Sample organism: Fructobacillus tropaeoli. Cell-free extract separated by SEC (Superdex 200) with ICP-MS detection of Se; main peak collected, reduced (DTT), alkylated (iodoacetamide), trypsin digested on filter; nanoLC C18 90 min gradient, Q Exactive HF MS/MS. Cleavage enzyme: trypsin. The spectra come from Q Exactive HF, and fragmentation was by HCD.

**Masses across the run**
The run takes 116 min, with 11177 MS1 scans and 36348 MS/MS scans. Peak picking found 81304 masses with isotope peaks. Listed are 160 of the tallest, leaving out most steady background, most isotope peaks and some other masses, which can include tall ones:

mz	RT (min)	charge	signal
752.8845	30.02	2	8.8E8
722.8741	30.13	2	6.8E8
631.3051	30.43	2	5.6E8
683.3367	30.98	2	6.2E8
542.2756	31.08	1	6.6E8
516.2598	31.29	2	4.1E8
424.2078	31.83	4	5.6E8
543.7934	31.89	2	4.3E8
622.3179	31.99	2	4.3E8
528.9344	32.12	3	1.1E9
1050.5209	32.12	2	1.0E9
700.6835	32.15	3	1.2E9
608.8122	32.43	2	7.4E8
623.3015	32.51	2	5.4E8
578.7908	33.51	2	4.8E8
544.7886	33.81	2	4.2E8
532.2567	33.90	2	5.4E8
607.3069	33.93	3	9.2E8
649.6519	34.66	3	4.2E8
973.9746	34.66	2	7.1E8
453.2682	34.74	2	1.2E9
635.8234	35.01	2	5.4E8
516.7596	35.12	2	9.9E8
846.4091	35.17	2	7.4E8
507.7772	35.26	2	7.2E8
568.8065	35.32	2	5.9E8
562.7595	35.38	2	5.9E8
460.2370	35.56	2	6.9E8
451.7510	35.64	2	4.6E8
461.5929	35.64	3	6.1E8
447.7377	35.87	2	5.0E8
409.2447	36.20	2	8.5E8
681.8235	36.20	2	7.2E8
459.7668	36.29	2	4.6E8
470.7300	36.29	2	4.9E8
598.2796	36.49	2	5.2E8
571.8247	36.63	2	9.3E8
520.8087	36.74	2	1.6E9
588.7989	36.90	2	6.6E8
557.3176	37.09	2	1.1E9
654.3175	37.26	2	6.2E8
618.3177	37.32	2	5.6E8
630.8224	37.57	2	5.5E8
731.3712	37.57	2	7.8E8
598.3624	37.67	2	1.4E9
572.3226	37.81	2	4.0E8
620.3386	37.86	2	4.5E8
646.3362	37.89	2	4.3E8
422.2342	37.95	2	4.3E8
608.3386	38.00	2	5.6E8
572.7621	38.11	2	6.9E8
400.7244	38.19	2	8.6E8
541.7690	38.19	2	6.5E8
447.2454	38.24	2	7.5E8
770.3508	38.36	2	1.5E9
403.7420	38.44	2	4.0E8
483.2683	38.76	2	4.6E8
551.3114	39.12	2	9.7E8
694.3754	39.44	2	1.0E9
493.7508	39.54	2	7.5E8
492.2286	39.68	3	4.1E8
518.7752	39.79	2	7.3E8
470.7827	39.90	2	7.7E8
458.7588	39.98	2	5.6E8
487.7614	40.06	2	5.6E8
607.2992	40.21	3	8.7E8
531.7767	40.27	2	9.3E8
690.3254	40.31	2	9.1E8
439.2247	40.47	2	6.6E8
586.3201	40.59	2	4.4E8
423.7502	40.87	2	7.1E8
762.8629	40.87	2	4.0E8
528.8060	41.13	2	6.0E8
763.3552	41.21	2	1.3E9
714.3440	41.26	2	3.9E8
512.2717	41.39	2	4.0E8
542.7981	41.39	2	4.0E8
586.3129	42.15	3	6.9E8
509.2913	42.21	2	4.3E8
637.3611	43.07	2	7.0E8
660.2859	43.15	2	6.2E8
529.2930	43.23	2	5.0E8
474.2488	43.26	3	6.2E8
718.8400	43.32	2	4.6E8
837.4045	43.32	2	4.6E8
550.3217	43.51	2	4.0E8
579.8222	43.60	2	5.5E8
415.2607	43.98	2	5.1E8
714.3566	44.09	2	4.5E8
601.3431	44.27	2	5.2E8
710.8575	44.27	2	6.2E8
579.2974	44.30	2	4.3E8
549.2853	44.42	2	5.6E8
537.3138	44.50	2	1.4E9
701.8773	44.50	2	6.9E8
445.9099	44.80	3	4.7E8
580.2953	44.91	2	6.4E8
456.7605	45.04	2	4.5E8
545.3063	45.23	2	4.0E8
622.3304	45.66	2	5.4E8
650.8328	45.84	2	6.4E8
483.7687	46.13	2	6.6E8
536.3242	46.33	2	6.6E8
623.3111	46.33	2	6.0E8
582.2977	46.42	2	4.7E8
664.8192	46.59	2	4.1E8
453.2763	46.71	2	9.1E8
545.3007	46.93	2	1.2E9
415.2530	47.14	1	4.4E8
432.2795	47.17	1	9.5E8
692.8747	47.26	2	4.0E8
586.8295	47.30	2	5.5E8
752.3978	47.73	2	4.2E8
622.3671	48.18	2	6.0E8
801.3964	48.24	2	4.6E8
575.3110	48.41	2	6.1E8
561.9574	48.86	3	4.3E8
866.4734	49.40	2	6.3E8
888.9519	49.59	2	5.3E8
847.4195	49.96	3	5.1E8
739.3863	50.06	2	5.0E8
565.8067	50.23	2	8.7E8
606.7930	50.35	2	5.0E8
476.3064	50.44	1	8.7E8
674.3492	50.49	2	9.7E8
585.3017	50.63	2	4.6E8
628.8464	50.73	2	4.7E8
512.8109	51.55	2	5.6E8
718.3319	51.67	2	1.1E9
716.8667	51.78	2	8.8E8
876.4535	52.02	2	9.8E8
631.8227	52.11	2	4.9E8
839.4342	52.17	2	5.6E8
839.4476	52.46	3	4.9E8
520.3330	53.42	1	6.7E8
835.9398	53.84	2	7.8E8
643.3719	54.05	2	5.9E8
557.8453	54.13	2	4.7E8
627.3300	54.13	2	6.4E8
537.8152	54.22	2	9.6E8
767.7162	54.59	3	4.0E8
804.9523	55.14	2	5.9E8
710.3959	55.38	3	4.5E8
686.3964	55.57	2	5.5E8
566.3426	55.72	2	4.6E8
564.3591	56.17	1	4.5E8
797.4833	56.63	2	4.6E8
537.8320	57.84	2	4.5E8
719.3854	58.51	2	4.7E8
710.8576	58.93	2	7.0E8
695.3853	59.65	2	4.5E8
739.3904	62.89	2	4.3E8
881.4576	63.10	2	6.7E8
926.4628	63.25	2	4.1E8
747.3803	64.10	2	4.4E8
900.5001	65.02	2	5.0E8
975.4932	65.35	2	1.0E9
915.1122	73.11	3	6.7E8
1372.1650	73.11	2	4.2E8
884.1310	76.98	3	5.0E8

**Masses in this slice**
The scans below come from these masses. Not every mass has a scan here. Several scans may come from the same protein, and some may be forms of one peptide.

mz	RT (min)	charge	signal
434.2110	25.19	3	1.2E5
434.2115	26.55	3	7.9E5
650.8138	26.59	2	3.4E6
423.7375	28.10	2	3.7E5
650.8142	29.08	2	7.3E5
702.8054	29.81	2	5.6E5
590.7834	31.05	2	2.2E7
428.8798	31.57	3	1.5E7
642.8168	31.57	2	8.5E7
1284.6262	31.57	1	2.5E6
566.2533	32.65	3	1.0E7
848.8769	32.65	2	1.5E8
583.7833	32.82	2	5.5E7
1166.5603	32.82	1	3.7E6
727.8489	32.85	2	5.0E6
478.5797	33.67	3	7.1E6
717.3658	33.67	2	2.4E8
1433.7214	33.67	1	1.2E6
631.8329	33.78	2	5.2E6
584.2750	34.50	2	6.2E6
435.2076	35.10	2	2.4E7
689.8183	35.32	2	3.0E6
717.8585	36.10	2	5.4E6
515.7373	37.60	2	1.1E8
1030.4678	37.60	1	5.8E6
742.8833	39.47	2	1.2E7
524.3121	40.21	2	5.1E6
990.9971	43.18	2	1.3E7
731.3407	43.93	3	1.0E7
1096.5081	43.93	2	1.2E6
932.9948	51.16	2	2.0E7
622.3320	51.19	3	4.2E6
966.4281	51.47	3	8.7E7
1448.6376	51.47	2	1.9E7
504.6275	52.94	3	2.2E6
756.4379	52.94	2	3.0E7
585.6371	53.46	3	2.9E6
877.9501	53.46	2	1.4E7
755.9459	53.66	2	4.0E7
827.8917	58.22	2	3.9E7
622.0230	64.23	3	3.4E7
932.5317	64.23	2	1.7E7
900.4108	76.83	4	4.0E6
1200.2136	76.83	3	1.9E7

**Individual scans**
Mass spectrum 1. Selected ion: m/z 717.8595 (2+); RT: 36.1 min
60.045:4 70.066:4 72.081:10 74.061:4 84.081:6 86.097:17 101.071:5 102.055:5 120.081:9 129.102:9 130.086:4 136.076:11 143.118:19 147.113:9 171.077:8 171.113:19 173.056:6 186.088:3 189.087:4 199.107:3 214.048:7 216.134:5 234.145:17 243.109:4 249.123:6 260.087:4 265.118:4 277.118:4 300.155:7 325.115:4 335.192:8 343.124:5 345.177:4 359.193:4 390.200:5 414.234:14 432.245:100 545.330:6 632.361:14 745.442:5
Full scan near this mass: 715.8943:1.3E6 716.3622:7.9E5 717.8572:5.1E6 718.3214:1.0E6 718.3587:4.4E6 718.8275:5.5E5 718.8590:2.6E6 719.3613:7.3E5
Identified fragments:
y1: 147.11
y2: 234.15
y3: 335.19
y4: 432.25
y5: 545.33
y6: 632.36
y7: 745.44
b2: 173.06
b3: 260.09
y1-H2O: 129.10
y1-NH3: 130.09
y2-H2O: 216.13
y4-H2O: 414.23
b4-H2O: 343.12
int ST-H2O: 171.08
int PT-CO: 171.11
int ST: 189.09
int PT: 199.11
int NQ: 243.11
imm. S: 60.05
imm. P: 70.07
imm. T: 74.06
imm. K-NH3: 84.08
imm. L/I: 86.10
imm. Q: 101.07
Putative IDs:
1. GN(+0.98)STSNQISIPTSK (prob. 98%)
Source protein: Gram-positive cocci surface proteins LPxTG domain-containing protein (R53137_KAKDMLNK_01483, A0ABM9N162)

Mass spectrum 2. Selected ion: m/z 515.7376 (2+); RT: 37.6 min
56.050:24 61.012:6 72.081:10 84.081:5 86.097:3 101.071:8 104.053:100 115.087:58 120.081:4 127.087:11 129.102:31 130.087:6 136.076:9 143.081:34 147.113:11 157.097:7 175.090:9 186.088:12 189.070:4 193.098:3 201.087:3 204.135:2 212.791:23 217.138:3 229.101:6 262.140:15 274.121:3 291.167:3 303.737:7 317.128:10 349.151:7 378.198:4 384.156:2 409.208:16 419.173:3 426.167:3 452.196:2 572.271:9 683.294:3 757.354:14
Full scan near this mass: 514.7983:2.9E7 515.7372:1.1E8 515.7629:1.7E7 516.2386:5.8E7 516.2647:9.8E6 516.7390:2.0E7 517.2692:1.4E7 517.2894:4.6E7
Identified fragments:
y1: 147.11
y2: 262.14
y3: 409.21
y4: 572.27
y6: 757.35
b2: 143.08
b3: 274.12
y1-H2O: 129.10
y1-NH3: 130.09
a2: 115.09
int GQ: 186.09
int MG: 189.07
int MGQ: 317.13
int GQY: 349.15
int YFD: 426.17
imm. K-NH3: 84.08
imm. Q: 101.07
imm. M: 104.05
imm. F: 120.08
imm. Y: 136.08
Putative IDs:
1. AAMGQYFDK (prob. 99%)
Source protein: Gram-positive cocci surface proteins LPxTG domain-containing protein (R53137_KAKDMLNK_01483, A0ABM9N162)

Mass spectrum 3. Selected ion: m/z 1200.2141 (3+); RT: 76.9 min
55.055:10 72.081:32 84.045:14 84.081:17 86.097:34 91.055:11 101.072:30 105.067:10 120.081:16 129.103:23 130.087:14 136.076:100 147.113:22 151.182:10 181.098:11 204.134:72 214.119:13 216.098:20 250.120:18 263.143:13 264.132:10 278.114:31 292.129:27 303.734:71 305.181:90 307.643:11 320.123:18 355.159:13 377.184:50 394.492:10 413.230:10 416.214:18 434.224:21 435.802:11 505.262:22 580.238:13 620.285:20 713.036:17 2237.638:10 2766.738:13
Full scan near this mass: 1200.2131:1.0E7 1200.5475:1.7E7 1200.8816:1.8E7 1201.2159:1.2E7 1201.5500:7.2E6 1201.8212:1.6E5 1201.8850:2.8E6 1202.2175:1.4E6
Identified fragments:
y1: 147.11
y2: 204.13
y3: 305.18
y4: 434.22
y5: 505.26
y6: 620.29
b5: 580.24
y1-H2O: 129.10
y1-NH3: 130.09
y4-H2O: 416.21
b3-H2O: 320.12
int VN: 214.12
int TN: 216.10
int NY-CO: 250.12
int YQ-CO: 264.13
int NY: 278.11
int YQ: 292.13
int VNY: 377.18
imm. V: 72.08
imm. E-H2O: 84.05
imm. K-NH3: 84.08
imm. L/I: 86.10
imm. Q: 101.07
imm. F: 120.08
imm. Y: 136.08
Putative IDs:
1. SSYQNDTNLGTTFDNAVNYVLGQYGQQDAETGK (prob. 60%)
2. something else (prob. 40%)
Source protein: Gram-positive cocci surface proteins LPxTG domain-containing protein (R53137_KAKDMLNK_01483, A0ABM9N162), if the peptide is right

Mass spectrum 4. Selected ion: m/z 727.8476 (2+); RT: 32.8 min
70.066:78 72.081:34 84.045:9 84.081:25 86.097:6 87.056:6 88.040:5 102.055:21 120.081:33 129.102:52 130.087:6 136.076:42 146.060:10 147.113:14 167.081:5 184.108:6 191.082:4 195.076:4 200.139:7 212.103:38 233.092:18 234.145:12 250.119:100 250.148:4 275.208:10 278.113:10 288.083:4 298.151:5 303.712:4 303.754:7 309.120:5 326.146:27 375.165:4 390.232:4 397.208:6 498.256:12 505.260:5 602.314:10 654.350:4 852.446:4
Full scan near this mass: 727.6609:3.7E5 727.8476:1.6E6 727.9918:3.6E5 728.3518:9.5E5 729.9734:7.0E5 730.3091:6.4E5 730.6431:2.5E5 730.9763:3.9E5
Identified fragments:
y1: 147.11
y2: 234.15
y3: 397.21
y4: 498.26
y6: 654.35
y8: 852.45
b2: 278.11
b3: 375.17
y1-H2O: 129.10
y1-NH3: 130.09
a1: 87.06
a2: 250.12
int PN-CO: 184.11
int PN: 212.10
int PNN: 326.15
imm. P: 70.07
imm. V: 72.08
imm. K-NH3: 84.08
imm. Y: 136.08
Putative IDs:
1. NYPNNPTGVTYSK (prob. 95%)
Source protein: Aminotransferase (R53137_KAKDMLNK_00131, A0ABN9YIY4)

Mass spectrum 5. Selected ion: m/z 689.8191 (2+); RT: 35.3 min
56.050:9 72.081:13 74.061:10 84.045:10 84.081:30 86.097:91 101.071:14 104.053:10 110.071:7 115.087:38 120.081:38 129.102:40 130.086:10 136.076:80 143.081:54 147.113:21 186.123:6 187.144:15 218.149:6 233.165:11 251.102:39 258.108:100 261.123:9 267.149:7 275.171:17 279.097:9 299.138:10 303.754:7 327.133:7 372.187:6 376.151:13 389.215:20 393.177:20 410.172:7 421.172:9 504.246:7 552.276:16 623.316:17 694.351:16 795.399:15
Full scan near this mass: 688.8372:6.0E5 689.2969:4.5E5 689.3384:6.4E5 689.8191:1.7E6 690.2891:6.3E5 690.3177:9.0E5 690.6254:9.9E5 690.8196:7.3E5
Identified fragments:
y1: 147.11
y2: 218.15
y3: 275.17
y4: 389.22
y5: 552.28
y6: 623.32
y7: 694.35
y8: 795.40
b2: 143.08
b3: 258.11
b4: 421.17
y1-H2O: 129.10
y1-NH3: 130.09
y4-NH3: 372.19
a2: 115.09
a4: 393.18
int DY-CO: 251.10
int DY: 279.10
int YY-CO: 299.14
int YY: 327.13
imm. T: 74.06
imm. K-NH3: 84.08
imm. Y: 136.08
Putative IDs:
1. AADYYTAAYNGAK (prob. 99%)
Source protein: Gram-positive cocci surface proteins LPxTG domain-containing protein (R53137_KAKDMLNK_01483, A0ABM9N162)

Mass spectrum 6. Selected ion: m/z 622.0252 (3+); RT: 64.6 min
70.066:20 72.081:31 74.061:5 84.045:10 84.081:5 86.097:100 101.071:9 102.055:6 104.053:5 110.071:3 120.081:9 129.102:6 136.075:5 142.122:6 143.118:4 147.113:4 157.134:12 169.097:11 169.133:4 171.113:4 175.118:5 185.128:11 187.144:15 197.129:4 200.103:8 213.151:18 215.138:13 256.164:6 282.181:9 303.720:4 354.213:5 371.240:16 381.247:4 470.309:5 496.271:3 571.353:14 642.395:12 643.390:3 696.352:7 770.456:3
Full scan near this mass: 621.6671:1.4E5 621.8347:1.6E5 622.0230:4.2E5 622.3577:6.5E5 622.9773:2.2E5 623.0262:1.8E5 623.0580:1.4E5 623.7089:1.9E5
Identified fragments:
y1: 175.12
y3: 371.24
y4: 470.31
y5: 571.35
y6: 642.40
y7: 770.46
b2: 215.14
y3-NH3: 354.21
b2-H2O: 197.13
a2: 187.14
int AL-CO: 157.13
int PA: 169.10
int AL: 185.13
int AQ: 200.10
int ALA: 256.16
int PAL: 282.18
int PALV: 381.25
imm. P: 70.07
imm. V: 72.08
imm. T: 74.06
imm. E-H2O: 84.05
imm. L/I: 86.10
imm. Q: 101.07
imm. E: 102.06
Putative IDs:
1. LTPALVDEALAQATVPVR (prob. 90%)
Source protein: Aminotransferase (R53137_KAKDMLNK_00131, A0ABN9YIY4)

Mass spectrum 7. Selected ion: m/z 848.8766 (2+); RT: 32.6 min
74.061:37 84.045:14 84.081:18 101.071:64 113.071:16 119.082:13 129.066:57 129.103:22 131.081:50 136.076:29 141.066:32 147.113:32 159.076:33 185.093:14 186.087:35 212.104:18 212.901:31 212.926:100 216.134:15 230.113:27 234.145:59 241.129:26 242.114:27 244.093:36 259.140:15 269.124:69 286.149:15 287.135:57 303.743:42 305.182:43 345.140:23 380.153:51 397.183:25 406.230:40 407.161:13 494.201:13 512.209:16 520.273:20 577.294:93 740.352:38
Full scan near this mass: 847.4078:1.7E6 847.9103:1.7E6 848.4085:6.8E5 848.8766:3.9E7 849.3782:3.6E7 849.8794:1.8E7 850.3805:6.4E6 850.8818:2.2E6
Identified fragments:
y1: 147.11
y2: 234.15
y3: 305.18
y4: 406.23
y5: 520.27
y6: 577.29
y7: 740.35
b2: 129.07
b3: 186.09
b4: 287.14
y1-H2O: 129.10
y2-H2O: 216.13
b4-H2O: 269.12
b5-H2O: 397.18
b6-H2O: 512.21
a2: 101.07
a4: 259.14
int GT-CO: 131.08
int GT-H2O: 141.07
int GT: 159.08
int TQ-H2O: 212.10
int TQ: 230.11
int QD: 244.09
int TQD: 345.14
imm. T: 74.06
imm. Q-NH3: 84.05
imm. K-NH3: 84.08
imm. Y: 136.08
Putative IDs:
1. GAGTQDYTYYGNTASK (prob. 99%)
Source protein: Gram-positive cocci surface proteins LPxTG domain-containing protein (R53137_KAKDMLNK_01483, A0ABM9N162)

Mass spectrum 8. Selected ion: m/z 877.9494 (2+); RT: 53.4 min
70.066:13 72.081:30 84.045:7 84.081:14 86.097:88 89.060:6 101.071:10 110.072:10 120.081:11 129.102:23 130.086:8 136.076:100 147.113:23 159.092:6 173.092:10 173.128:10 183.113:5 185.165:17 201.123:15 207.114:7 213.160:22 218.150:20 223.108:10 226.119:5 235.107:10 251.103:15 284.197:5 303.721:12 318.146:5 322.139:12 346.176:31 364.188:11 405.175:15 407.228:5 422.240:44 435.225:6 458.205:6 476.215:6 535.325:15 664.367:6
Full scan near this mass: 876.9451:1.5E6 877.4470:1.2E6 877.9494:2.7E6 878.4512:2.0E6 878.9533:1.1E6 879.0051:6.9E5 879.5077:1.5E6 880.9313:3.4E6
Identified fragments:
y1: 147.11
y2: 218.15
y4: 422.24
y5: 535.33
y6: 664.37
b2: 201.12
b3: 364.19
b4: 435.23
y1-H2O: 129.10
y1-NH3: 130.09
b2-H2O: 183.11
b3-H2O: 346.18
a2: 173.13
a4: 407.23
int AT: 173.09
int YA-CO: 207.11
int SY-CO: 223.11
int YA: 235.11
int SY: 251.10
int SYA: 322.14
imm. E-H2O: 84.05
imm. K-NH3: 84.08
imm. L/I: 86.10
imm. Q: 101.07
imm. F: 120.08
imm. Y: 136.08
Putative IDs:
1. ISYATAQDQLEIGFAK (prob. 99%)
Source protein: Aminotransferase (R53137_KAKDMLNK_00131, A0ABN9YIY4)

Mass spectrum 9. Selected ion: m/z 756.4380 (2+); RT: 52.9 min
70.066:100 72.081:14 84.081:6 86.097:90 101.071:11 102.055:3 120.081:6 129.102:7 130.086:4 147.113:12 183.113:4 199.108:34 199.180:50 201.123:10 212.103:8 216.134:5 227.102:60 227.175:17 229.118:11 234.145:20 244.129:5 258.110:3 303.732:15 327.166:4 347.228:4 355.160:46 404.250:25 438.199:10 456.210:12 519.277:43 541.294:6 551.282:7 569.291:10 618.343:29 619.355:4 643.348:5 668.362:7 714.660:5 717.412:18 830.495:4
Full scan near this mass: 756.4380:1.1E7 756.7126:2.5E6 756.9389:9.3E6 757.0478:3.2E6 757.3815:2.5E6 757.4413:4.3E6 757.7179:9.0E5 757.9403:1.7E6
Identified fragments:
y1: 147.11
y2: 234.15
y3: 347.23
y4: 404.25
y5: 519.28
y6: 618.34
y7: 717.41
y8: 830.50
y12 2+: 643.35
b2: 227.18
y1-H2O: 129.10
y1-NH3: 130.09
y2-H2O: 216.13
a2: 199.18
int LS-H2O: 183.11
int PE-CO: 199.11
int LS: 201.12
int PE: 227.10
int EQ: 258.11
int PEQ: 355.16
int PEQT: 456.21
int PEQTL: 569.29
int PEQTLV: 668.36
imm. P: 70.07
imm. V: 72.08
imm. K-NH3: 84.08
imm. L/I: 86.10
imm. Q: 101.07
imm. E: 102.06
Putative IDs:
1. LLPEQTLVVN(+0.98)GLSK (prob. 99%)
Source protein: Aminotransferase (R53137_KAKDMLNK_00131, A0ABN9YIY4)

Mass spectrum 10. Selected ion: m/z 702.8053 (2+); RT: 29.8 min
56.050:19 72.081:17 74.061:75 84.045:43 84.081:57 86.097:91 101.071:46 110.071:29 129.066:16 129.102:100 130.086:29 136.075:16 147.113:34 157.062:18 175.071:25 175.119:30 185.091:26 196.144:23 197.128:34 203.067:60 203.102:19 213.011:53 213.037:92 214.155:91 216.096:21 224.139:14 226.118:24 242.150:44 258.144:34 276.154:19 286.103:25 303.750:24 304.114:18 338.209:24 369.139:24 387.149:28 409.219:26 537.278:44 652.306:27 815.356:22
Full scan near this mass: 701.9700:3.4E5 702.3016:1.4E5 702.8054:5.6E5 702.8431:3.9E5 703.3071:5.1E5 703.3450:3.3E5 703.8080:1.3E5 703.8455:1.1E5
Identified fragments:
y1: 175.12
y3: 409.22
y4: 537.28
y5: 652.31
b2: 203.07
b3: 304.11
b3-H2O: 286.10
b4-H2O: 387.15
a2: 175.07
imm. T: 74.06
imm. Q-NH3: 84.05
imm. Q: 101.07
imm. Y: 136.08
Putative IDs:
1. SDTTNAYDQAYR (prob. 99%)
Source protein: Gram-positive cocci surface proteins LPxTG domain-containing protein (R53137_KAKDMLNK_01483, A0ABM9N162)

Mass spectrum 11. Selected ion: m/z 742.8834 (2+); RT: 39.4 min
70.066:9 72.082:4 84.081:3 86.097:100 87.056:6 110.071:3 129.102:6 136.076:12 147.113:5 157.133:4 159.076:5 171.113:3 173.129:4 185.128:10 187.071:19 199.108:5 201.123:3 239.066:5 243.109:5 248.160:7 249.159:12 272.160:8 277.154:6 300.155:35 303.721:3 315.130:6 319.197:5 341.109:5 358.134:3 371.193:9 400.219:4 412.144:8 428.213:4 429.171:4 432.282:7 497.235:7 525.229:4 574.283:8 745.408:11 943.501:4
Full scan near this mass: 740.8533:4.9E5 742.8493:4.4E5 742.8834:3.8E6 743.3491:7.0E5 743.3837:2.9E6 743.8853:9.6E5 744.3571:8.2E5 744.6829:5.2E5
Identified fragments:
y1: 147.11
y2: 248.16
y3: 319.20
y4: 432.28
y7: 745.41
y9: 943.50
b2: 187.07
b3: 300.16
b4: 371.19
b5: 428.21
y1-H2O: 129.10
b6-NH3: 525.23
a2: 159.08
a3: 272.16
a5: 400.22
int AI-CO: 157.13
int PT-CO: 171.11
int AI: 185.13
int PT: 199.11
int AGN: 243.11
imm. P: 70.07
imm. K-NH3: 84.08
imm. L/I: 86.10
imm. N: 87.06
Putative IDs:
1. DAIAGNPTPTDLATK (prob. 99%)
Source protein: a variant or close relative of Gram-positive cocci surface proteins LPxTG domain-containing protein (R53137_KAKDMLNK_01483, A0ABM9N162)

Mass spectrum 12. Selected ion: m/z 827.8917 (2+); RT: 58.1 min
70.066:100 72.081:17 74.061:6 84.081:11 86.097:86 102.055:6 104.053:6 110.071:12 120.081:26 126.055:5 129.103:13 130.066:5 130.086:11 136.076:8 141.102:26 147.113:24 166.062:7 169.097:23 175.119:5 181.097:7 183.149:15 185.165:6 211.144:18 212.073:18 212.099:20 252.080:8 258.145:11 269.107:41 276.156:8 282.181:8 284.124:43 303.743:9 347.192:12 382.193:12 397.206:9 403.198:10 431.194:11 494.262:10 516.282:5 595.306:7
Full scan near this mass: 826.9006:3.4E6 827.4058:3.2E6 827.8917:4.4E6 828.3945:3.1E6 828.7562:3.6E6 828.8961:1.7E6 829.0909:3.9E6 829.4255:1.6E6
Identified fragments:
y1: 147.11
y2: 276.16
y3: 347.19
y4: 494.26
y5: 595.31
b2: 211.14
b3: 282.18
b4: 397.21
y1-H2O: 129.10
y1-NH3: 130.09
y2-H2O: 258.15
a2: 183.15
int PA-CO: 141.10
int PA: 169.10
int PAD: 284.12
int PADF: 431.19
imm. P: 70.07
imm. T: 74.06
imm. K-NH3: 84.08
imm. L/I: 86.10
imm. E: 102.06
imm. F: 120.08
Putative IDs:
1. IPADFGTDGWTFAEK (prob. 99%)
Source protein: Aminotransferase (R53137_KAKDMLNK_00131, A0ABN9YIY4)

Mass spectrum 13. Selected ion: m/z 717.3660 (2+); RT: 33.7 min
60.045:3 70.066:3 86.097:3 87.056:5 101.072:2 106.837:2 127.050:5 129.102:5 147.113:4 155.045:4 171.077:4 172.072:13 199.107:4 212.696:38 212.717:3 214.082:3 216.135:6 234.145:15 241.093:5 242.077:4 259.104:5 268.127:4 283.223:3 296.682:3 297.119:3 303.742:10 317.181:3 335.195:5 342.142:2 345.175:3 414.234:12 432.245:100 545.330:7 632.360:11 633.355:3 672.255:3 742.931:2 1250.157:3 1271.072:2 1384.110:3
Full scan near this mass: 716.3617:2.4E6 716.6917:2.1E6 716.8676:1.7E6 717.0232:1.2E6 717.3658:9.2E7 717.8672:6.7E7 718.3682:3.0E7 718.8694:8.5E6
Compared with scan 1, the neutral mass is about 0.99 Da lighter. Shared peaks include that scan's y1, y2, y3, y4, y5 and y6. Shifted by that mass: scan 1's b2 to 172.07, b3 to 259.10.
Identified fragments:
y1: 147.11
y2: 234.15
y3: 335.20
y4: 432.25
y5: 545.33
y6: 632.36
b2: 172.07
b3: 259.10
y1-H2O: 129.10
y2-H2O: 216.14
y3-H2O: 317.18
y4-H2O: 414.23
b2-NH3: 155.05
b3-H2O: 241.09
b3-NH3: 242.08
b4-H2O: 342.14
b7-NH3: 672.26
int PT: 199.11
imm. S: 60.05
imm. P: 70.07
imm. L/I: 86.10
imm. N: 87.06
imm. Q: 101.07
Putative IDs:
1. GNSTSNQISIPTSK (prob. 99%)
Source protein: Gram-positive cocci surface proteins LPxTG domain-containing protein (R53137_KAKDMLNK_01483, A0ABM9N162)

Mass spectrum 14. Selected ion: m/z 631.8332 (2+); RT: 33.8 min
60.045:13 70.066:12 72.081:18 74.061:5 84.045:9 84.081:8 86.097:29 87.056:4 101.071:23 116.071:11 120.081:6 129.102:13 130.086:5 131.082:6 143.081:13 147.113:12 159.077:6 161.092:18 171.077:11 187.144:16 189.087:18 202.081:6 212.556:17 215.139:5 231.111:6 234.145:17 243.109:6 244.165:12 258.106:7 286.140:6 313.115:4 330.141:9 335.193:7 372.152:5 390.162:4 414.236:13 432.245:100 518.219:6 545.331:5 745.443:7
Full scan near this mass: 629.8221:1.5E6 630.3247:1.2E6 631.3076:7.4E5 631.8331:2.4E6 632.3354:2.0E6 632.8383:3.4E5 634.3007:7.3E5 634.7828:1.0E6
Compared with scan 13, the neutral mass is about 171.07 Da lighter. The peaks in common include scan 13's y1, y2, y3, y4 and y5.
Identified fragments:
y1: 147.11
y2: 234.15
y3: 335.19
y4: 432.25
y5: 545.33
y7: 745.44
b2: 189.09
b4: 390.16
b5: 518.22
y1-H2O: 129.10
y1-NH3: 130.09
y4-H2O: 414.24
b2-H2O: 171.08
b3-H2O: 258.11
b4-H2O: 372.15
a1: 60.05
a2: 161.09
int SN: 202.08
int NQ: 243.11
int PTS: 286.14
int SNQ: 330.14
imm. P: 70.07
imm. T: 74.06
imm. Q-NH3: 84.05
imm. K-NH3: 84.08
imm. L/I: 86.10
imm. N: 87.06
imm. Q: 101.07
Putative IDs:
1. STSNQISIPTSK (prob. 99%)
Source protein: Gram-positive cocci surface proteins LPxTG domain-containing protein (R53137_KAKDMLNK_01483, A0ABM9N162)

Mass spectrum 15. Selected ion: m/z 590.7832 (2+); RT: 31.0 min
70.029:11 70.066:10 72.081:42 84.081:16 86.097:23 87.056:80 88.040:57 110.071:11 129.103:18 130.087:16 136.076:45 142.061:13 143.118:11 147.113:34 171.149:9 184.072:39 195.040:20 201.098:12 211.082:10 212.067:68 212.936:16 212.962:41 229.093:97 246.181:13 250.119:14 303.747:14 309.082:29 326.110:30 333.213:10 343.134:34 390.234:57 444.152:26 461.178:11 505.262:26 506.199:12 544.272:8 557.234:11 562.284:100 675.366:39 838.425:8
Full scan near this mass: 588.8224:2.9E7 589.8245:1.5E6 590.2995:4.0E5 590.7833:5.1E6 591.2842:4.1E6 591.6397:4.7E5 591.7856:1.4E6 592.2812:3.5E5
Identified fragments:
y1: 147.11
y2: 246.18
y3: 333.21
y4: 390.23
y5: 505.26
y6: 562.28
y7: 675.37
y8: 838.43
b2: 229.09
b3: 343.13
b4: 506.20
y1-H2O: 129.10
y1-NH3: 130.09
y6-H2O: 544.27
b2-H2O: 211.08
b2-NH3: 212.07
b3-NH3: 326.11
a1: 87.06
a2: 201.10
imm. V: 72.08
imm. K-NH3: 84.08
imm. L/I: 86.10
imm. Y: 136.08
Putative IDs:
1. NNNYLGN(+0.98)GSVK (prob. 99%)
Source protein: Gram-positive cocci surface proteins LPxTG domain-containing protein (R53137_KAKDMLNK_01483, A0ABM9N162)

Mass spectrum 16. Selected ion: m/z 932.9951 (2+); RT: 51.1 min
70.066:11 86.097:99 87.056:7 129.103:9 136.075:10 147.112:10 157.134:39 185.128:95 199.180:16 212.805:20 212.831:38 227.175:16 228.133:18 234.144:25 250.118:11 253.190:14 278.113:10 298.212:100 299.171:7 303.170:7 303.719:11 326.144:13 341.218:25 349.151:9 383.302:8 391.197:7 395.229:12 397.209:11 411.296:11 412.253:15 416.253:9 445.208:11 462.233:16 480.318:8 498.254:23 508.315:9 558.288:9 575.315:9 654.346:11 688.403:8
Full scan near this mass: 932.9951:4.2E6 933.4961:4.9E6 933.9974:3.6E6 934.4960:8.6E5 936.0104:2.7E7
Against scan 4, this peptide measures about 410.29 Da heavier. Shared peaks include that scan's y1, y2, y3, y4 and y6. Shifted by that mass: scan 4's b2 to 688.40 (b6 here).
Identified fragments:
y1: 147.11
y2: 234.14
y3: 397.21
y4: 498.25
y6: 654.35
b2: 185.13
b3: 298.21
b4: 411.30
b6: 688.40
y1-H2O: 129.10
b5-NH3: 508.32
a2: 157.13
a4: 383.30
int IL-CO: 199.18
int IL: 227.18
int LN: 228.13
int NY-CO: 250.12
int NY: 278.11
int PNN: 326.14
int LLN: 341.22
int LNY: 391.20
imm. P: 70.07
imm. L/I: 86.10
imm. N: 87.06
imm. Y: 136.08
Putative IDs:
1. AILLNYPNNPTGVTYSK (prob. 99%)
Source protein: Aminotransferase (R53137_KAKDMLNK_00131, A0ABN9YIY4)

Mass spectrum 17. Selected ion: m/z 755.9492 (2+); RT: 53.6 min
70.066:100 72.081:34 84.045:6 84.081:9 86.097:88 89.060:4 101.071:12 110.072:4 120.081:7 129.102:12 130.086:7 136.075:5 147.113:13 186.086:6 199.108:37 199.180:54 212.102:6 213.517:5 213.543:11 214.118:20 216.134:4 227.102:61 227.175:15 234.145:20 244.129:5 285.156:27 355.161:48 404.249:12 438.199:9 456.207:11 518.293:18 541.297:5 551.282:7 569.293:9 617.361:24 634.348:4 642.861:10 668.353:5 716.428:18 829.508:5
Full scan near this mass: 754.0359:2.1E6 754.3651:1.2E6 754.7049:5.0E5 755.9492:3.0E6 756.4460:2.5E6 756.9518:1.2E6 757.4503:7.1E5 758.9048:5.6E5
Against scan 9, the neutral mass is about 0.98 Da lighter. Recurring here: that scan's b2, y1, y2 and y4. Shifted by that mass, divided by the ion's charge: that scan's y5 to 518.29, y6 to 617.36, y7 to 716.43, y8 to 829.51, y12 2+ to 642.86.
Identified fragments:
y1: 147.11
y2: 234.15
y4: 404.25
y5: 518.29
y6: 617.36
y7: 716.43
y8: 829.51
y12 2+: 642.86
b2: 227.18
y1-H2O: 129.10
y1-NH3: 130.09
y2-H2O: 216.13
y12-NH3 2+: 634.35
a2: 199.18
int PE-CO: 199.11
int VN: 214.12
int PE: 227.10
int NGL: 285.16
int PEQ: 355.16
int PEQT: 456.21
int PEQTL: 569.29
imm. P: 70.07
imm. V: 72.08
imm. E-H2O: 84.05
imm. K-NH3: 84.08
imm. L/I: 86.10
imm. Q: 101.07
Putative IDs:
1. LLPEQTLVVNGLSK (prob. 99%)
Source protein: Aminotransferase (R53137_KAKDMLNK_00131, A0ABN9YIY4)

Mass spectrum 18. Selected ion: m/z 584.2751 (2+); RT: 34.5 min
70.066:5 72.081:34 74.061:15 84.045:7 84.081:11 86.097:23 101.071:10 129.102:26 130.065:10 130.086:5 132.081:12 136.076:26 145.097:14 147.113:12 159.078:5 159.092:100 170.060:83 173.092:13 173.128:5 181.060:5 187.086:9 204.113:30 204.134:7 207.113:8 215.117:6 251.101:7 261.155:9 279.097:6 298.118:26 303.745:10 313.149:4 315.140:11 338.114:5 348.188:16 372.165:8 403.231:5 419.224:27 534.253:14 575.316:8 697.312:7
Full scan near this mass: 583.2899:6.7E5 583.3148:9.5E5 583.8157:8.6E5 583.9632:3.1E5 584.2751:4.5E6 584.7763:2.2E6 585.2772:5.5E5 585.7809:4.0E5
Identified fragments:
y1: 147.11
y2: 261.16
y3: 348.19
y4: 419.22
y5: 534.25
y6: 697.31
b2: 315.14
b3: 372.17
y1-H2O: 129.10
y1-NH3: 130.09
b2-NH3: 298.12
int AS: 159.08
int YN(+0.98)-CO: 251.10
int YN(+0.98): 279.10
imm. V: 72.08
imm. Q-NH3: 84.05
imm. K-NH3: 84.08
imm. Q: 101.07
imm. Y: 136.08
imm. W: 159.09
Putative IDs:
1. WQGVYN(+0.98)ASNK (prob. 99%)
Source protein: Gram-positive cocci surface proteins LPxTG domain-containing protein (R53137_KAKDMLNK_01483, A0ABM9N162)

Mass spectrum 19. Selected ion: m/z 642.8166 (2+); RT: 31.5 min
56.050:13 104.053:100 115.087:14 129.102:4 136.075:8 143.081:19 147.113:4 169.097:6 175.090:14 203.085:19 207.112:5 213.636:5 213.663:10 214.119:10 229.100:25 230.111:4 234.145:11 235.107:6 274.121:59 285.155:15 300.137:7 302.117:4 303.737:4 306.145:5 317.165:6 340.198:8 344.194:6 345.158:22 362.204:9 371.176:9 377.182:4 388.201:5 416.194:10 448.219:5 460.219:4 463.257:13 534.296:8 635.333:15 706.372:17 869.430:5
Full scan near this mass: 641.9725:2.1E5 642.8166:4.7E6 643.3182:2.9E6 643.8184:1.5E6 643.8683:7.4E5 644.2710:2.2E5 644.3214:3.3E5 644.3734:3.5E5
Identified fragments:
y1: 147.11
y2: 234.15
y3: 362.20
y4: 463.26
y5: 534.30
y6: 635.33
y7: 706.37
y8: 869.43
b2: 143.08
b3: 274.12
b4: 345.16
b5: 416.19
y1-H2O: 129.10
y3-H2O: 344.19
a2: 115.09
a4: 317.17
a5: 388.20
int AM-CO: 175.09
int AM: 203.09
int AY-CO: 207.11
int TQ: 230.11
int AY: 235.11
int AAY: 306.15
int AAYA: 377.18
imm. M: 104.05
imm. Y: 136.08
Putative IDs:
1. AAMAAYATATQSK (prob. 99%)
Source protein: Gram-positive cocci surface proteins LPxTG domain-containing protein (R53137_KAKDMLNK_01483, A0ABM9N162)

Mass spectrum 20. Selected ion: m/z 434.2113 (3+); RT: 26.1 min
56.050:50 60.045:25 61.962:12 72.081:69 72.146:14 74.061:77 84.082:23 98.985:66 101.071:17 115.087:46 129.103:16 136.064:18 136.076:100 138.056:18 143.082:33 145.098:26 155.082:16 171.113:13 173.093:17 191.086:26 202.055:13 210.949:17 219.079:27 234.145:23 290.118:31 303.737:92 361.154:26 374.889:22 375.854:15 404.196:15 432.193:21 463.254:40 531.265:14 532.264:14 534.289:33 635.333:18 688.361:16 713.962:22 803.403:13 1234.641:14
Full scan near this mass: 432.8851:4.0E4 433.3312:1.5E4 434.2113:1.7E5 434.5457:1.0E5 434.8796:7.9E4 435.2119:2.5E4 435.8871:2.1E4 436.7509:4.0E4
Against scan 19, this peptide measures about 15.99 Da heavier. The peaks in common include that scan's b2, y2, y4, y5 and y6. Moved by the same mass: scan 19's b3 to 290.12, b4 to 361.15, b5 to 432.19.
Identified fragments:
y1 2+: 74.06
y2: 234.15
y4: 463.25
y5: 534.29
y6: 635.33
b2: 143.08
b3: 290.12
b4: 361.15
b5: 432.19
y1-H2O: 129.10
y3-NH3 2+: 173.09
y7-H2O: 688.36
a2: 115.09
a5: 404.20
int AM(+15.99)-CO: 191.09
int AM(+15.99): 219.08
imm. S: 60.05
imm. K-NH3: 84.08
imm. Q: 101.07
imm. Y: 136.08
Putative IDs:
1. AAM(+15.99)AAYATATQSK (prob. 99%)
Source protein: Gram-positive cocci surface proteins LPxTG domain-containing protein (R53137_KAKDMLNK_01483, A0ABM9N162)

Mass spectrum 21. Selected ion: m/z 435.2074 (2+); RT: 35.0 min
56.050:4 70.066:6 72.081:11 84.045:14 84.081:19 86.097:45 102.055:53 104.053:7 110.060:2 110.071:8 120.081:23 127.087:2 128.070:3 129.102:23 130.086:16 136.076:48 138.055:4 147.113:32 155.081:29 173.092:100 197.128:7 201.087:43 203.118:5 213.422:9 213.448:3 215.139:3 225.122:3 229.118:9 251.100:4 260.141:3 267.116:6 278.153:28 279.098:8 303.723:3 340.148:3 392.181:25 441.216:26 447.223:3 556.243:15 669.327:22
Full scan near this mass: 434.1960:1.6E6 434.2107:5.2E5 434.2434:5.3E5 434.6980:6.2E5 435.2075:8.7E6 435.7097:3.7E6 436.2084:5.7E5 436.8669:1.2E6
Identified fragments:
y1: 147.11
y2: 278.15
y3: 441.22
y4: 556.24
y5: 669.33
b2: 201.09
y1-H2O: 129.10
y1-NH3: 130.09
y2-H2O: 260.14
a2: 173.09
int LD: 229.12
int DY-CO: 251.10
int DY: 279.10
int LDY: 392.18
imm. E-H2O: 84.05
imm. K-NH3: 84.08
imm. L/I: 86.10
imm. E: 102.06
imm. M: 104.05
imm. Y: 136.08
Putative IDs:
1. AELDYMK (prob. 99%)
Source protein: Aminotransferase (R53137_KAKDMLNK_00131, A0ABN9YIY4)

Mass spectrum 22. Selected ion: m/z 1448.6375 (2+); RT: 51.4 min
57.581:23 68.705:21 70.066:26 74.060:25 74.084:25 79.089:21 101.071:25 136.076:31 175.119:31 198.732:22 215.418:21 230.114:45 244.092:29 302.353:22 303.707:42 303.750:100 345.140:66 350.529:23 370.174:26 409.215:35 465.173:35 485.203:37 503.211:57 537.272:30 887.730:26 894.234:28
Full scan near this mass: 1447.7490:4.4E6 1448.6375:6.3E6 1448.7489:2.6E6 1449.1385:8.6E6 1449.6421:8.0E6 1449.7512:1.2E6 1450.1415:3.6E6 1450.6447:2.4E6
Compared with scan 10, the neutral mass is about 1491.66 Da heavier. Recurring here: scan 10's y1, y3 and y4.
Identified fragments:
y1: 175.12
y3: 409.22
y4: 537.27
b5: 503.21
b4-H2O: 370.17
b5-H2O: 485.20
int TQD: 345.14
int DWY: 465.17
imm. P: 70.07
imm. T: 74.06
imm. Q: 101.07
imm. Y: 136.08
Putative IDs:
1. SATQDWYLTTNPNSDTTNAYDQAYR (prob. 60%)
2. something else (prob. 40%)
Source protein: Gram-positive cocci surface proteins LPxTG domain-containing protein (R53137_KAKDMLNK_01483, A0ABM9N162), if the peptide is right

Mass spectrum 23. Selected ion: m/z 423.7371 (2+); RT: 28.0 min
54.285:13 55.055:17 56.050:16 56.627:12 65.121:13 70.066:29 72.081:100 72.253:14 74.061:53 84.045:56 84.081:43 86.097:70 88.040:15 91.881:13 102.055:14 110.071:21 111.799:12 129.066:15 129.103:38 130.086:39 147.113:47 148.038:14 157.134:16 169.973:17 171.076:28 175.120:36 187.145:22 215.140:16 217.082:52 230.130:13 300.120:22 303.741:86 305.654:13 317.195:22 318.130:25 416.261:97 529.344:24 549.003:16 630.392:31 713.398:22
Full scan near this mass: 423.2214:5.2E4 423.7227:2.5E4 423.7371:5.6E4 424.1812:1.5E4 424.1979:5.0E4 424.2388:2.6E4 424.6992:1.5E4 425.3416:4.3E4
Identified fragments:
y1: 175.12
y3: 317.20
y4: 416.26
y5: 529.34
y6: 630.39
b2: 217.08
b3: 318.13
b3-H2O: 300.12
a1: 74.06
int TI-CO: 187.15
int TI: 215.14
imm. V: 72.08
imm. L/I: 86.10
imm. D: 88.04
Putative IDs:
1. TDTIVAAR (prob. 99%)
Source protein: Gram-positive cocci surface proteins LPxTG domain-containing protein (R53137_KAKDMLNK_01483, A0ABM9N162)

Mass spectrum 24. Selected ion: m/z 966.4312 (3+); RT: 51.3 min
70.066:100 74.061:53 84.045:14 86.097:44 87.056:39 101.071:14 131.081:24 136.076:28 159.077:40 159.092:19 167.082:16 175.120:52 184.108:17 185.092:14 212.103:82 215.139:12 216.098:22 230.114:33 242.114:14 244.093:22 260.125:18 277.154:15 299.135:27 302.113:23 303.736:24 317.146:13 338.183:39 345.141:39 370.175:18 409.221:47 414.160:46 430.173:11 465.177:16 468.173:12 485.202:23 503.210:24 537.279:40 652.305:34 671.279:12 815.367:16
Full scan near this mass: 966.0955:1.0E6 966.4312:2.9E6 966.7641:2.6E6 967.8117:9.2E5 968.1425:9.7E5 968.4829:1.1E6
Identified fragments:
y1: 175.12
y2: 338.18
y3: 409.22
y4: 537.28
y5: 652.31
y6: 815.37
b2: 159.08
b3: 260.13
b5: 503.21
b3-H2O: 242.11
b4-H2O: 370.18
b5-H2O: 485.20
b6-H2O: 671.28
a2: 131.08
int NP-CO: 184.11
int NP: 212.10
int LT: 215.14
int TN: 216.10
int TQ: 230.11
int QD: 244.09
int YL: 277.15
int PNS: 299.14
int DW: 302.11
int TTN: 317.15
int TQD: 345.14
int PNSD: 414.16
int QDW: 430.17
int DWY: 465.18
imm. P: 70.07
imm. T: 74.06
imm. Q-NH3: 84.05
imm. L/I: 86.10
imm. N: 87.06
imm. Q: 101.07
imm. Y: 136.08
imm. W: 159.09
Putative IDs:
1. SATQDWYLTTNPNSDTTNAYDQAYR picked at isotope +1 (prob. 85%)
2. something else (prob. 15%)
Source protein: Gram-positive cocci surface proteins LPxTG domain-containing protein (R53137_KAKDMLNK_01483, A0ABM9N162)

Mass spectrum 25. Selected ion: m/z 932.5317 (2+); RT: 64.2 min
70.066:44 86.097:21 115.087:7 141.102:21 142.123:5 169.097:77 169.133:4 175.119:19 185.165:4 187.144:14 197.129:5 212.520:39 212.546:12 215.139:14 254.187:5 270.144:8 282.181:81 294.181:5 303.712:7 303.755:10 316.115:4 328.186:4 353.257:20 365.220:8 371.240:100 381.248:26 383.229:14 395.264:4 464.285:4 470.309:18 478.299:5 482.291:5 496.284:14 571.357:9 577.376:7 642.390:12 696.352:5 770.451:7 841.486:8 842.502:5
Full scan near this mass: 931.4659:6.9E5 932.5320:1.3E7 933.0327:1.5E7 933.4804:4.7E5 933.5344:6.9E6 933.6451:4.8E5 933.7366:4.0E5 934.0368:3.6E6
The same neutral mass as scan 6, at another charge and at about the same time. Shared peaks include scan 6's b2, y1, y3, y4, y5, y6 and y7.
Identified fragments:
y1: 175.12
y3: 371.24
y4: 470.31
y5: 571.36
y6: 642.39
y7: 770.45
y8: 841.49
b2: 215.14
b4: 383.23
b2-H2O: 197.13
b3-H2O: 294.18
b4-H2O: 365.22
b5-H2O: 478.30
b6-H2O: 577.38
a2: 187.14
int PA-CO: 141.10
int PA: 169.10
int TPA: 270.14
int PAL: 282.18
int DEA: 316.12
int LVD: 328.19
int PALV: 381.25
imm. P: 70.07
imm. L/I: 86.10
Putative IDs:
1. LTPALVDEALAQATVPVR (prob. 99%)
Source protein: Aminotransferase (R53137_KAKDMLNK_00131, A0ABN9YIY4)

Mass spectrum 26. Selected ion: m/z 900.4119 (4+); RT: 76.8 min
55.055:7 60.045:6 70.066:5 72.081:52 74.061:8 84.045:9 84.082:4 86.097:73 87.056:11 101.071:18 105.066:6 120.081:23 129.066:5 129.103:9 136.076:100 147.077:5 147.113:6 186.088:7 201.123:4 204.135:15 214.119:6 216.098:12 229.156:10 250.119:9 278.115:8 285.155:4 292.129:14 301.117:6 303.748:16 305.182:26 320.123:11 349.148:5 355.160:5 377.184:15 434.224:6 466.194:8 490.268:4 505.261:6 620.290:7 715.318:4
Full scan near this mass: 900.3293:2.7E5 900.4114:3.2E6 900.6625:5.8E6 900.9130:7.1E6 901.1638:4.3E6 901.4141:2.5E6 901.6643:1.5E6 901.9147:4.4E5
Identified fragments:
y1: 147.11
y1 2+: 74.06
y2: 204.14
y3: 305.18
y4: 434.22
y5: 505.26
y6: 620.29
b4: 466.19
y1-H2O: 129.10
b3-H2O: 320.12
a1: 60.05
a2: 147.08
int NA: 186.09
int VN: 214.12
int TN: 216.10
int NY-CO: 250.12
int NY: 278.12
int NLG: 285.16
int YQ: 292.13
int DNA: 301.12
int GQY: 349.15
int VNY: 377.18
int NYVL: 490.27
imm. V: 72.08
imm. E-H2O: 84.05
imm. K-NH3: 84.08
imm. L/I: 86.10
imm. N: 87.06
imm. Q: 101.07
imm. F: 120.08
imm. Y: 136.08
Putative IDs:
1. SSYQNDTNLGTTFDNAVNYVLGQYGQQDAETGK (prob. 60%)
2. something else (prob. 40%)
Source protein: Gram-positive cocci surface proteins LPxTG domain-containing protein (R53137_KAKDMLNK_01483, A0ABM9N162), if the peptide is right

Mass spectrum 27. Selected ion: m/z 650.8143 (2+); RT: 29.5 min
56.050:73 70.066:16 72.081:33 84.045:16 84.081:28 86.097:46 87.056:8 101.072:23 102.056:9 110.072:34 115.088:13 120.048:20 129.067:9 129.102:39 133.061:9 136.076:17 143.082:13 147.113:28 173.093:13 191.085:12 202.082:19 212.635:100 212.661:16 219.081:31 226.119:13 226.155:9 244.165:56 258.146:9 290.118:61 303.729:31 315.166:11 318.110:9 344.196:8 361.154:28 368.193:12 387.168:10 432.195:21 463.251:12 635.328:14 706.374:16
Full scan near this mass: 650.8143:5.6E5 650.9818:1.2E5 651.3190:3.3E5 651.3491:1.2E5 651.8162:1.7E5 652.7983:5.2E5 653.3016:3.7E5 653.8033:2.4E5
The same neutral mass as scan 20, in a different charge state, but 3 min later. The peaks in common include that scan's b2, b3, b4, b5 and y4.
Identified fragments:
y1: 147.11
y4: 463.25
y7: 706.37
b2: 143.08
b3: 290.12
b4: 361.15
b5: 432.20
y1-H2O: 129.10
y3-H2O: 344.20
b3-CH4SO: 226.12
b5-CH4SO: 368.19
a2: 115.09
imm. Q-NH3: 84.05
imm. K-NH3: 84.08
imm. Q: 101.07
imm. Y: 136.08
Putative IDs:
1. AAM(+15.99)AAYATATQSK (prob. 99%)
Source protein: Gram-positive cocci surface proteins LPxTG domain-containing protein (R53137_KAKDMLNK_01483, A0ABM9N162)

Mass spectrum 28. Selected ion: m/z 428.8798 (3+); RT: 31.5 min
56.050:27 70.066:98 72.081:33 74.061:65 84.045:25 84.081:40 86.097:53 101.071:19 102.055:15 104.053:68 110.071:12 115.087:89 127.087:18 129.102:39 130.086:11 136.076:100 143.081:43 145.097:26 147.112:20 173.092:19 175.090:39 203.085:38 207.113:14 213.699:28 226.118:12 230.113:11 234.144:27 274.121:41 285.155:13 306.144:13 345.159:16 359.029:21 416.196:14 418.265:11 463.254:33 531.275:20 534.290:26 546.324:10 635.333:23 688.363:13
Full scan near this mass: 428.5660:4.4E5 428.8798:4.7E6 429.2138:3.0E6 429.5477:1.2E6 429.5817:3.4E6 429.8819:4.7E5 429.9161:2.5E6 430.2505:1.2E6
The same neutral mass as scan 19, in a different charge state and at about the same time. The peaks in common include scan 19's b3, b4, b5, y1, y2, y4, y5 and y6.
Identified fragments:
y1: 147.11
y1 2+: 74.06
y2: 234.14
y4: 463.25
y5: 534.29
y6: 635.33
b2: 143.08
b3: 274.12
b4: 345.16
b5: 416.20
y1-H2O: 129.10
y1-NH3: 130.09
y3-NH3 2+: 173.09
y7-H2O: 688.36
a2: 115.09
int AM-CO: 175.09
int AM: 203.09
int TQ: 230.11
int AAY: 306.14
imm. Q-NH3: 84.05
imm. K-NH3: 84.08
imm. Q: 101.07
imm. M: 104.05
imm. Y: 136.08
Putative IDs:
1. AAMAAYATATQSK (prob. 99%)
Source protein: Gram-positive cocci surface proteins LPxTG domain-containing protein (R53137_KAKDMLNK_01483, A0ABM9N162)

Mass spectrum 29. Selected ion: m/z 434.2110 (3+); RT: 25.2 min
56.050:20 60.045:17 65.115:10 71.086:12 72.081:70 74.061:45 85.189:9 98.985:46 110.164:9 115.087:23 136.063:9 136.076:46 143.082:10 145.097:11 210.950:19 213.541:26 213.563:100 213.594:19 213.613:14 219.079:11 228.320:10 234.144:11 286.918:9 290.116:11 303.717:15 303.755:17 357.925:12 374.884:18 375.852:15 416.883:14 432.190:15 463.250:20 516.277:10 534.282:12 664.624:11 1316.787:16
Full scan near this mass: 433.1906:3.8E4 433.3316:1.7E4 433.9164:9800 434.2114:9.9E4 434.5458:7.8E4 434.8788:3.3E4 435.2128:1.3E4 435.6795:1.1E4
The same precursor as scan 20. The peaks in common include scan 20's b2, b3, b5, y1 2+, y2, y4 and y5.
Identified fragments:
y1 2+: 74.06
y2: 234.14
y4: 463.25
y5: 534.28
b2: 143.08
b3: 290.12
b5: 432.19
y5-H2O: 516.28
a2: 115.09
imm. S: 60.05
imm. Y: 136.08
Putative IDs:
1. AAM(+15.99)AAYATATQSK (prob. 99%)
Source protein: Gram-positive cocci surface proteins LPxTG domain-containing protein (R53137_KAKDMLNK_01483, A0ABM9N162)

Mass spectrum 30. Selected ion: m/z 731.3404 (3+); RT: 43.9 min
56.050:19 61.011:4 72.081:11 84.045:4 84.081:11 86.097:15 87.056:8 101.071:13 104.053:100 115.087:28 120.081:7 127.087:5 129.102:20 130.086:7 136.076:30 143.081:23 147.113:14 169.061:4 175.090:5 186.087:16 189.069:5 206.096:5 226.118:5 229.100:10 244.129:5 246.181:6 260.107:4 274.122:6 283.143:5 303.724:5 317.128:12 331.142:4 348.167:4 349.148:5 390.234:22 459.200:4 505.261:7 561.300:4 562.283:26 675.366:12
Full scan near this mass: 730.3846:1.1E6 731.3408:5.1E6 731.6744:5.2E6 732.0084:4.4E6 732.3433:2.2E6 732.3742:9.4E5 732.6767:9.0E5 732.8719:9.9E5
Against scan 15, this peptide measures about 1011.45 Da heavier. Recurring here: that scan's y1, y2, y4, y5, y6 and y7.
Identified fragments:
y1: 147.11
y2: 246.18
y4: 390.23
y5: 505.26
y6: 562.28
y7: 675.37
b2: 143.08
b3: 274.12
b4: 331.14
b5: 459.20
y1-H2O: 129.10
y1-NH3: 130.09
y5-H2O 2+: 244.13
a2: 115.09
int GQ: 186.09
int MG: 189.07
int AMG: 260.11
int MGQ: 317.13
int GQY: 349.15
imm. V: 72.08
imm. Q-NH3: 84.05
imm. K-NH3: 84.08
imm. L/I: 86.10
imm. N: 87.06
imm. Q: 101.07
imm. M: 104.05
imm. F: 120.08
imm. Y: 136.08
Putative IDs:
1. AAMGQYFDKNNNYLGN(+0.98)GSVK (prob. 98%)
Source protein: Gram-positive cocci surface proteins LPxTG domain-containing protein (R53137_KAKDMLNK_01483, A0ABM9N162)

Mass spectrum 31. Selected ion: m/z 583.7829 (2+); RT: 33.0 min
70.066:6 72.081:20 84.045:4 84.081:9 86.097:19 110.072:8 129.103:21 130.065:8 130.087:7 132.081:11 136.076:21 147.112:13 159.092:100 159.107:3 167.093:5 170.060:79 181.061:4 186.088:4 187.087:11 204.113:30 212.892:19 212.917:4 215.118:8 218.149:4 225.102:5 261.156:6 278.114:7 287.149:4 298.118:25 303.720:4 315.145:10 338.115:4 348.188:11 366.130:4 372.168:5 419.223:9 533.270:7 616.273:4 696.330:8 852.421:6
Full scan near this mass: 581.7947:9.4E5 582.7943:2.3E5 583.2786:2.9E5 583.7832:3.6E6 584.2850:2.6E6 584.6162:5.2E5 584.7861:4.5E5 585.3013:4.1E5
Compared with scan 18, this peptide measures about 0.98 Da lighter. The peaks in common include scan 18's b2, b3, y1, y2, y3 and y4. Moved by the same mass: that scan's y5 to 533.27, y6 to 696.33.
Identified fragments:
y1: 147.11
y2: 261.16
y3: 348.19
y4: 419.22
y5: 533.27
y6: 696.33
y8: 852.42
b2: 315.15
b3: 372.17
y1-H2O: 129.10
y1-NH3: 130.09
b2-NH3: 298.12
a2: 287.15
int QG: 186.09
int YN: 278.11
imm. V: 72.08
imm. Q-NH3: 84.05
imm. K-NH3: 84.08
imm. Y: 136.08
imm. W: 159.09
Putative IDs:
1. WQGVYNASNK (prob. 99%)
Source protein: Gram-positive cocci surface proteins LPxTG domain-containing protein (R53137_KAKDMLNK_01483, A0ABM9N162)

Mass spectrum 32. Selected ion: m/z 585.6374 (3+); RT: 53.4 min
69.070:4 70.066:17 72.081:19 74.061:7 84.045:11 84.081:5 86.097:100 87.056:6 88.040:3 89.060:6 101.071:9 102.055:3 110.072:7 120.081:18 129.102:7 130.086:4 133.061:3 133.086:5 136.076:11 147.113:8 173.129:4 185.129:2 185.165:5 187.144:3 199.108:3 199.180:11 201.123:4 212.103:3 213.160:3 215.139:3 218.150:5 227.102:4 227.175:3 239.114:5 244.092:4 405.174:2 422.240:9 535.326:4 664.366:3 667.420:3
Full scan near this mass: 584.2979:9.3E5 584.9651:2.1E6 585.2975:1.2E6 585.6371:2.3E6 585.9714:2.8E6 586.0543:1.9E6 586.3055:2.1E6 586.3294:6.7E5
The same neutral mass as scan 8, at another charge and at about the same time. Recurring here: that scan's b2, y1, y2, y4, y5 and y6.
Identified fragments:
y1: 147.11
y1 2+: 74.06
y2: 218.15
y4: 422.24
y5: 535.33
y6: 664.37
b2: 201.12
y1-H2O: 129.10
y1-NH3: 130.09
a2: 173.13
int QD: 244.09
imm. E-H2O: 84.05
imm. K-NH3: 84.08
imm. L/I: 86.10
imm. D: 88.04
imm. Q: 101.07
imm. E: 102.06
imm. F: 120.08
imm. Y: 136.08
Putative IDs:
1. ISYATAQDQLEIGFAK (prob. 90%)
Source protein: Aminotransferase (R53137_KAKDMLNK_00131, A0ABN9YIY4)

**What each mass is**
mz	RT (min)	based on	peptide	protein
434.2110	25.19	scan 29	AAM(+15.99)AAYATATQSK	Gram-positive cocci surface proteins LPxTG domain-containing protein (A0ABM9N162)
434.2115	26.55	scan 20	AAM(+15.99)AAYATATQSK	Gram-positive cocci surface proteins LPxTG domain-containing protein (A0ABM9N162)
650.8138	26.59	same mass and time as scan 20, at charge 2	AAM(+15.99)AAYATATQSK	Gram-positive cocci surface proteins LPxTG domain-containing protein (A0ABM9N162)
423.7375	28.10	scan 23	TDTIVAAR	Gram-positive cocci surface proteins LPxTG domain-containing protein (A0ABM9N162)
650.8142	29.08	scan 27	AAM(+15.99)AAYATATQSK	Gram-positive cocci surface proteins LPxTG domain-containing protein (A0ABM9N162)
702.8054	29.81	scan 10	SDTTNAYDQAYR	Gram-positive cocci surface proteins LPxTG domain-containing protein (A0ABM9N162)
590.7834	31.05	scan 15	NNNYLGN(+0.98)GSVK	Gram-positive cocci surface proteins LPxTG domain-containing protein (A0ABM9N162)
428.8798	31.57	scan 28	AAMAAYATATQSK	Gram-positive cocci surface proteins LPxTG domain-containing protein (A0ABM9N162)
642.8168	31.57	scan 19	AAMAAYATATQSK	Gram-positive cocci surface proteins LPxTG domain-containing protein (A0ABM9N162)
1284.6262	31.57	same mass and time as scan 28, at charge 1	AAMAAYATATQSK	Gram-positive cocci surface proteins LPxTG domain-containing protein (A0ABM9N162)
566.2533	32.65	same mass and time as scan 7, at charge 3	GAGTQDYTYYGNTASK	Gram-positive cocci surface proteins LPxTG domain-containing protein (A0ABM9N162)
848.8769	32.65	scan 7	GAGTQDYTYYGNTASK	Gram-positive cocci surface proteins LPxTG domain-containing protein (A0ABM9N162)
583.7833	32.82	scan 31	WQGVYNASNK	Gram-positive cocci surface proteins LPxTG domain-containing protein (A0ABM9N162)
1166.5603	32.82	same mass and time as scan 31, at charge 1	WQGVYNASNK	Gram-positive cocci surface proteins LPxTG domain-containing protein (A0ABM9N162)
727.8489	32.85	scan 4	NYPNNPTGVTYSK	Aminotransferase (A0ABN9YIY4)
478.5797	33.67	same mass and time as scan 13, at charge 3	GNSTSNQISIPTSK	Gram-positive cocci surface proteins LPxTG domain-containing protein (A0ABM9N162)
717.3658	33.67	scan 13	GNSTSNQISIPTSK	Gram-positive cocci surface proteins LPxTG domain-containing protein (A0ABM9N162)
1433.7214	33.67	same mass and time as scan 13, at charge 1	GNSTSNQISIPTSK	Gram-positive cocci surface proteins LPxTG domain-containing protein (A0ABM9N162)
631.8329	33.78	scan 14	STSNQISIPTSK	Gram-positive cocci surface proteins LPxTG domain-containing protein (A0ABM9N162)
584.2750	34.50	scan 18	WQGVYN(+0.98)ASNK	Gram-positive cocci surface proteins LPxTG domain-containing protein (A0ABM9N162)
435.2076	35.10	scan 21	AELDYMK	Aminotransferase (A0ABN9YIY4)
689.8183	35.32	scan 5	AADYYTAAYNGAK	Gram-positive cocci surface proteins LPxTG domain-containing protein (A0ABM9N162)
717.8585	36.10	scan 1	GN(+0.98)STSNQISIPTSK	Gram-positive cocci surface proteins LPxTG domain-containing protein (A0ABM9N162)
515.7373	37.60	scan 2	AAMGQYFDK	Gram-positive cocci surface proteins LPxTG domain-containing protein (A0ABM9N162)
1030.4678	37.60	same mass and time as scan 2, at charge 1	AAMGQYFDK	Gram-positive cocci surface proteins LPxTG domain-containing protein (A0ABM9N162)
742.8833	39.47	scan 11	DAIAGNPTPTDLATK	a variant or close relative of Gram-positive cocci surface proteins LPxTG domain-containing protein (A0ABM9N162)
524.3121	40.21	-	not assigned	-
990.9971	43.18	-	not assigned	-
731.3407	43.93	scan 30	AAMGQYFDKNNNYLGN(+0.98)GSVK	Gram-positive cocci surface proteins LPxTG domain-containing protein (A0ABM9N162)
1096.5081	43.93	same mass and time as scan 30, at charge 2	AAMGQYFDKNNNYLGN(+0.98)GSVK	Gram-positive cocci surface proteins LPxTG domain-containing protein (A0ABM9N162)
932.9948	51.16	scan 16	AILLNYPNNPTGVTYSK	Aminotransferase (A0ABN9YIY4)
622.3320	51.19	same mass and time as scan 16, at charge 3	AILLNYPNNPTGVTYSK	Aminotransferase (A0ABN9YIY4)
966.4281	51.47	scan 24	SATQDWYLTTNPNSDTTNAYDQAYR picked at isotope +1	Gram-positive cocci surface proteins LPxTG domain-containing protein (A0ABM9N162)
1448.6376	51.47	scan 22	SATQDWYLTTNPNSDTTNAYDQAYR (uncertain)	Gram-positive cocci surface proteins LPxTG domain-containing protein (A0ABM9N162), if the peptide is right
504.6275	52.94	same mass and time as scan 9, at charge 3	LLPEQTLVVN(+0.98)GLSK	Aminotransferase (A0ABN9YIY4)
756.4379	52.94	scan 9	LLPEQTLVVN(+0.98)GLSK	Aminotransferase (A0ABN9YIY4)
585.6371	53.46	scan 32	ISYATAQDQLEIGFAK	Aminotransferase (A0ABN9YIY4)
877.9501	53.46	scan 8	ISYATAQDQLEIGFAK	Aminotransferase (A0ABN9YIY4)
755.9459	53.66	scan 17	LLPEQTLVVNGLSK	Aminotransferase (A0ABN9YIY4)
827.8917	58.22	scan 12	IPADFGTDGWTFAEK	Aminotransferase (A0ABN9YIY4)
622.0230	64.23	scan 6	LTPALVDEALAQATVPVR	Aminotransferase (A0ABN9YIY4)
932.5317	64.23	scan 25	LTPALVDEALAQATVPVR	Aminotransferase (A0ABN9YIY4)
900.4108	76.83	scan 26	SSYQNDTNLGTTFDNAVNYVLGQYGQQDAETGK (uncertain)	Gram-positive cocci surface proteins LPxTG domain-containing protein (A0ABM9N162), if the peptide is right
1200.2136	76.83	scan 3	SSYQNDTNLGTTFDNAVNYVLGQYGQQDAETGK (uncertain)	Gram-positive cocci surface proteins LPxTG domain-containing protein (A0ABM9N162), if the peptide is right

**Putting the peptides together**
- Scans 1, 2, 5, 7, 10, 11, 13, 14, 15, 18, 19, 20, 23, 24, 27, 28, 29, 30 and 31: 13 peptides of Gram-positive cocci surface proteins LPxTG domain-containing protein (R53137_KAKDMLNK_01483, A0ABM9N162) or of its close relatives. Scans 3, 22 and 26 may belong here too.
- Scans 4, 6, 8, 9, 12, 16, 17, 21, 25 and 32: 7 peptides of Aminotransferase (R53137_KAKDMLNK_00131, A0ABN9YIY4). These scans cover residues 152-186, 224-237, 287-293, 327-341 and 368-383 of its 395 residues.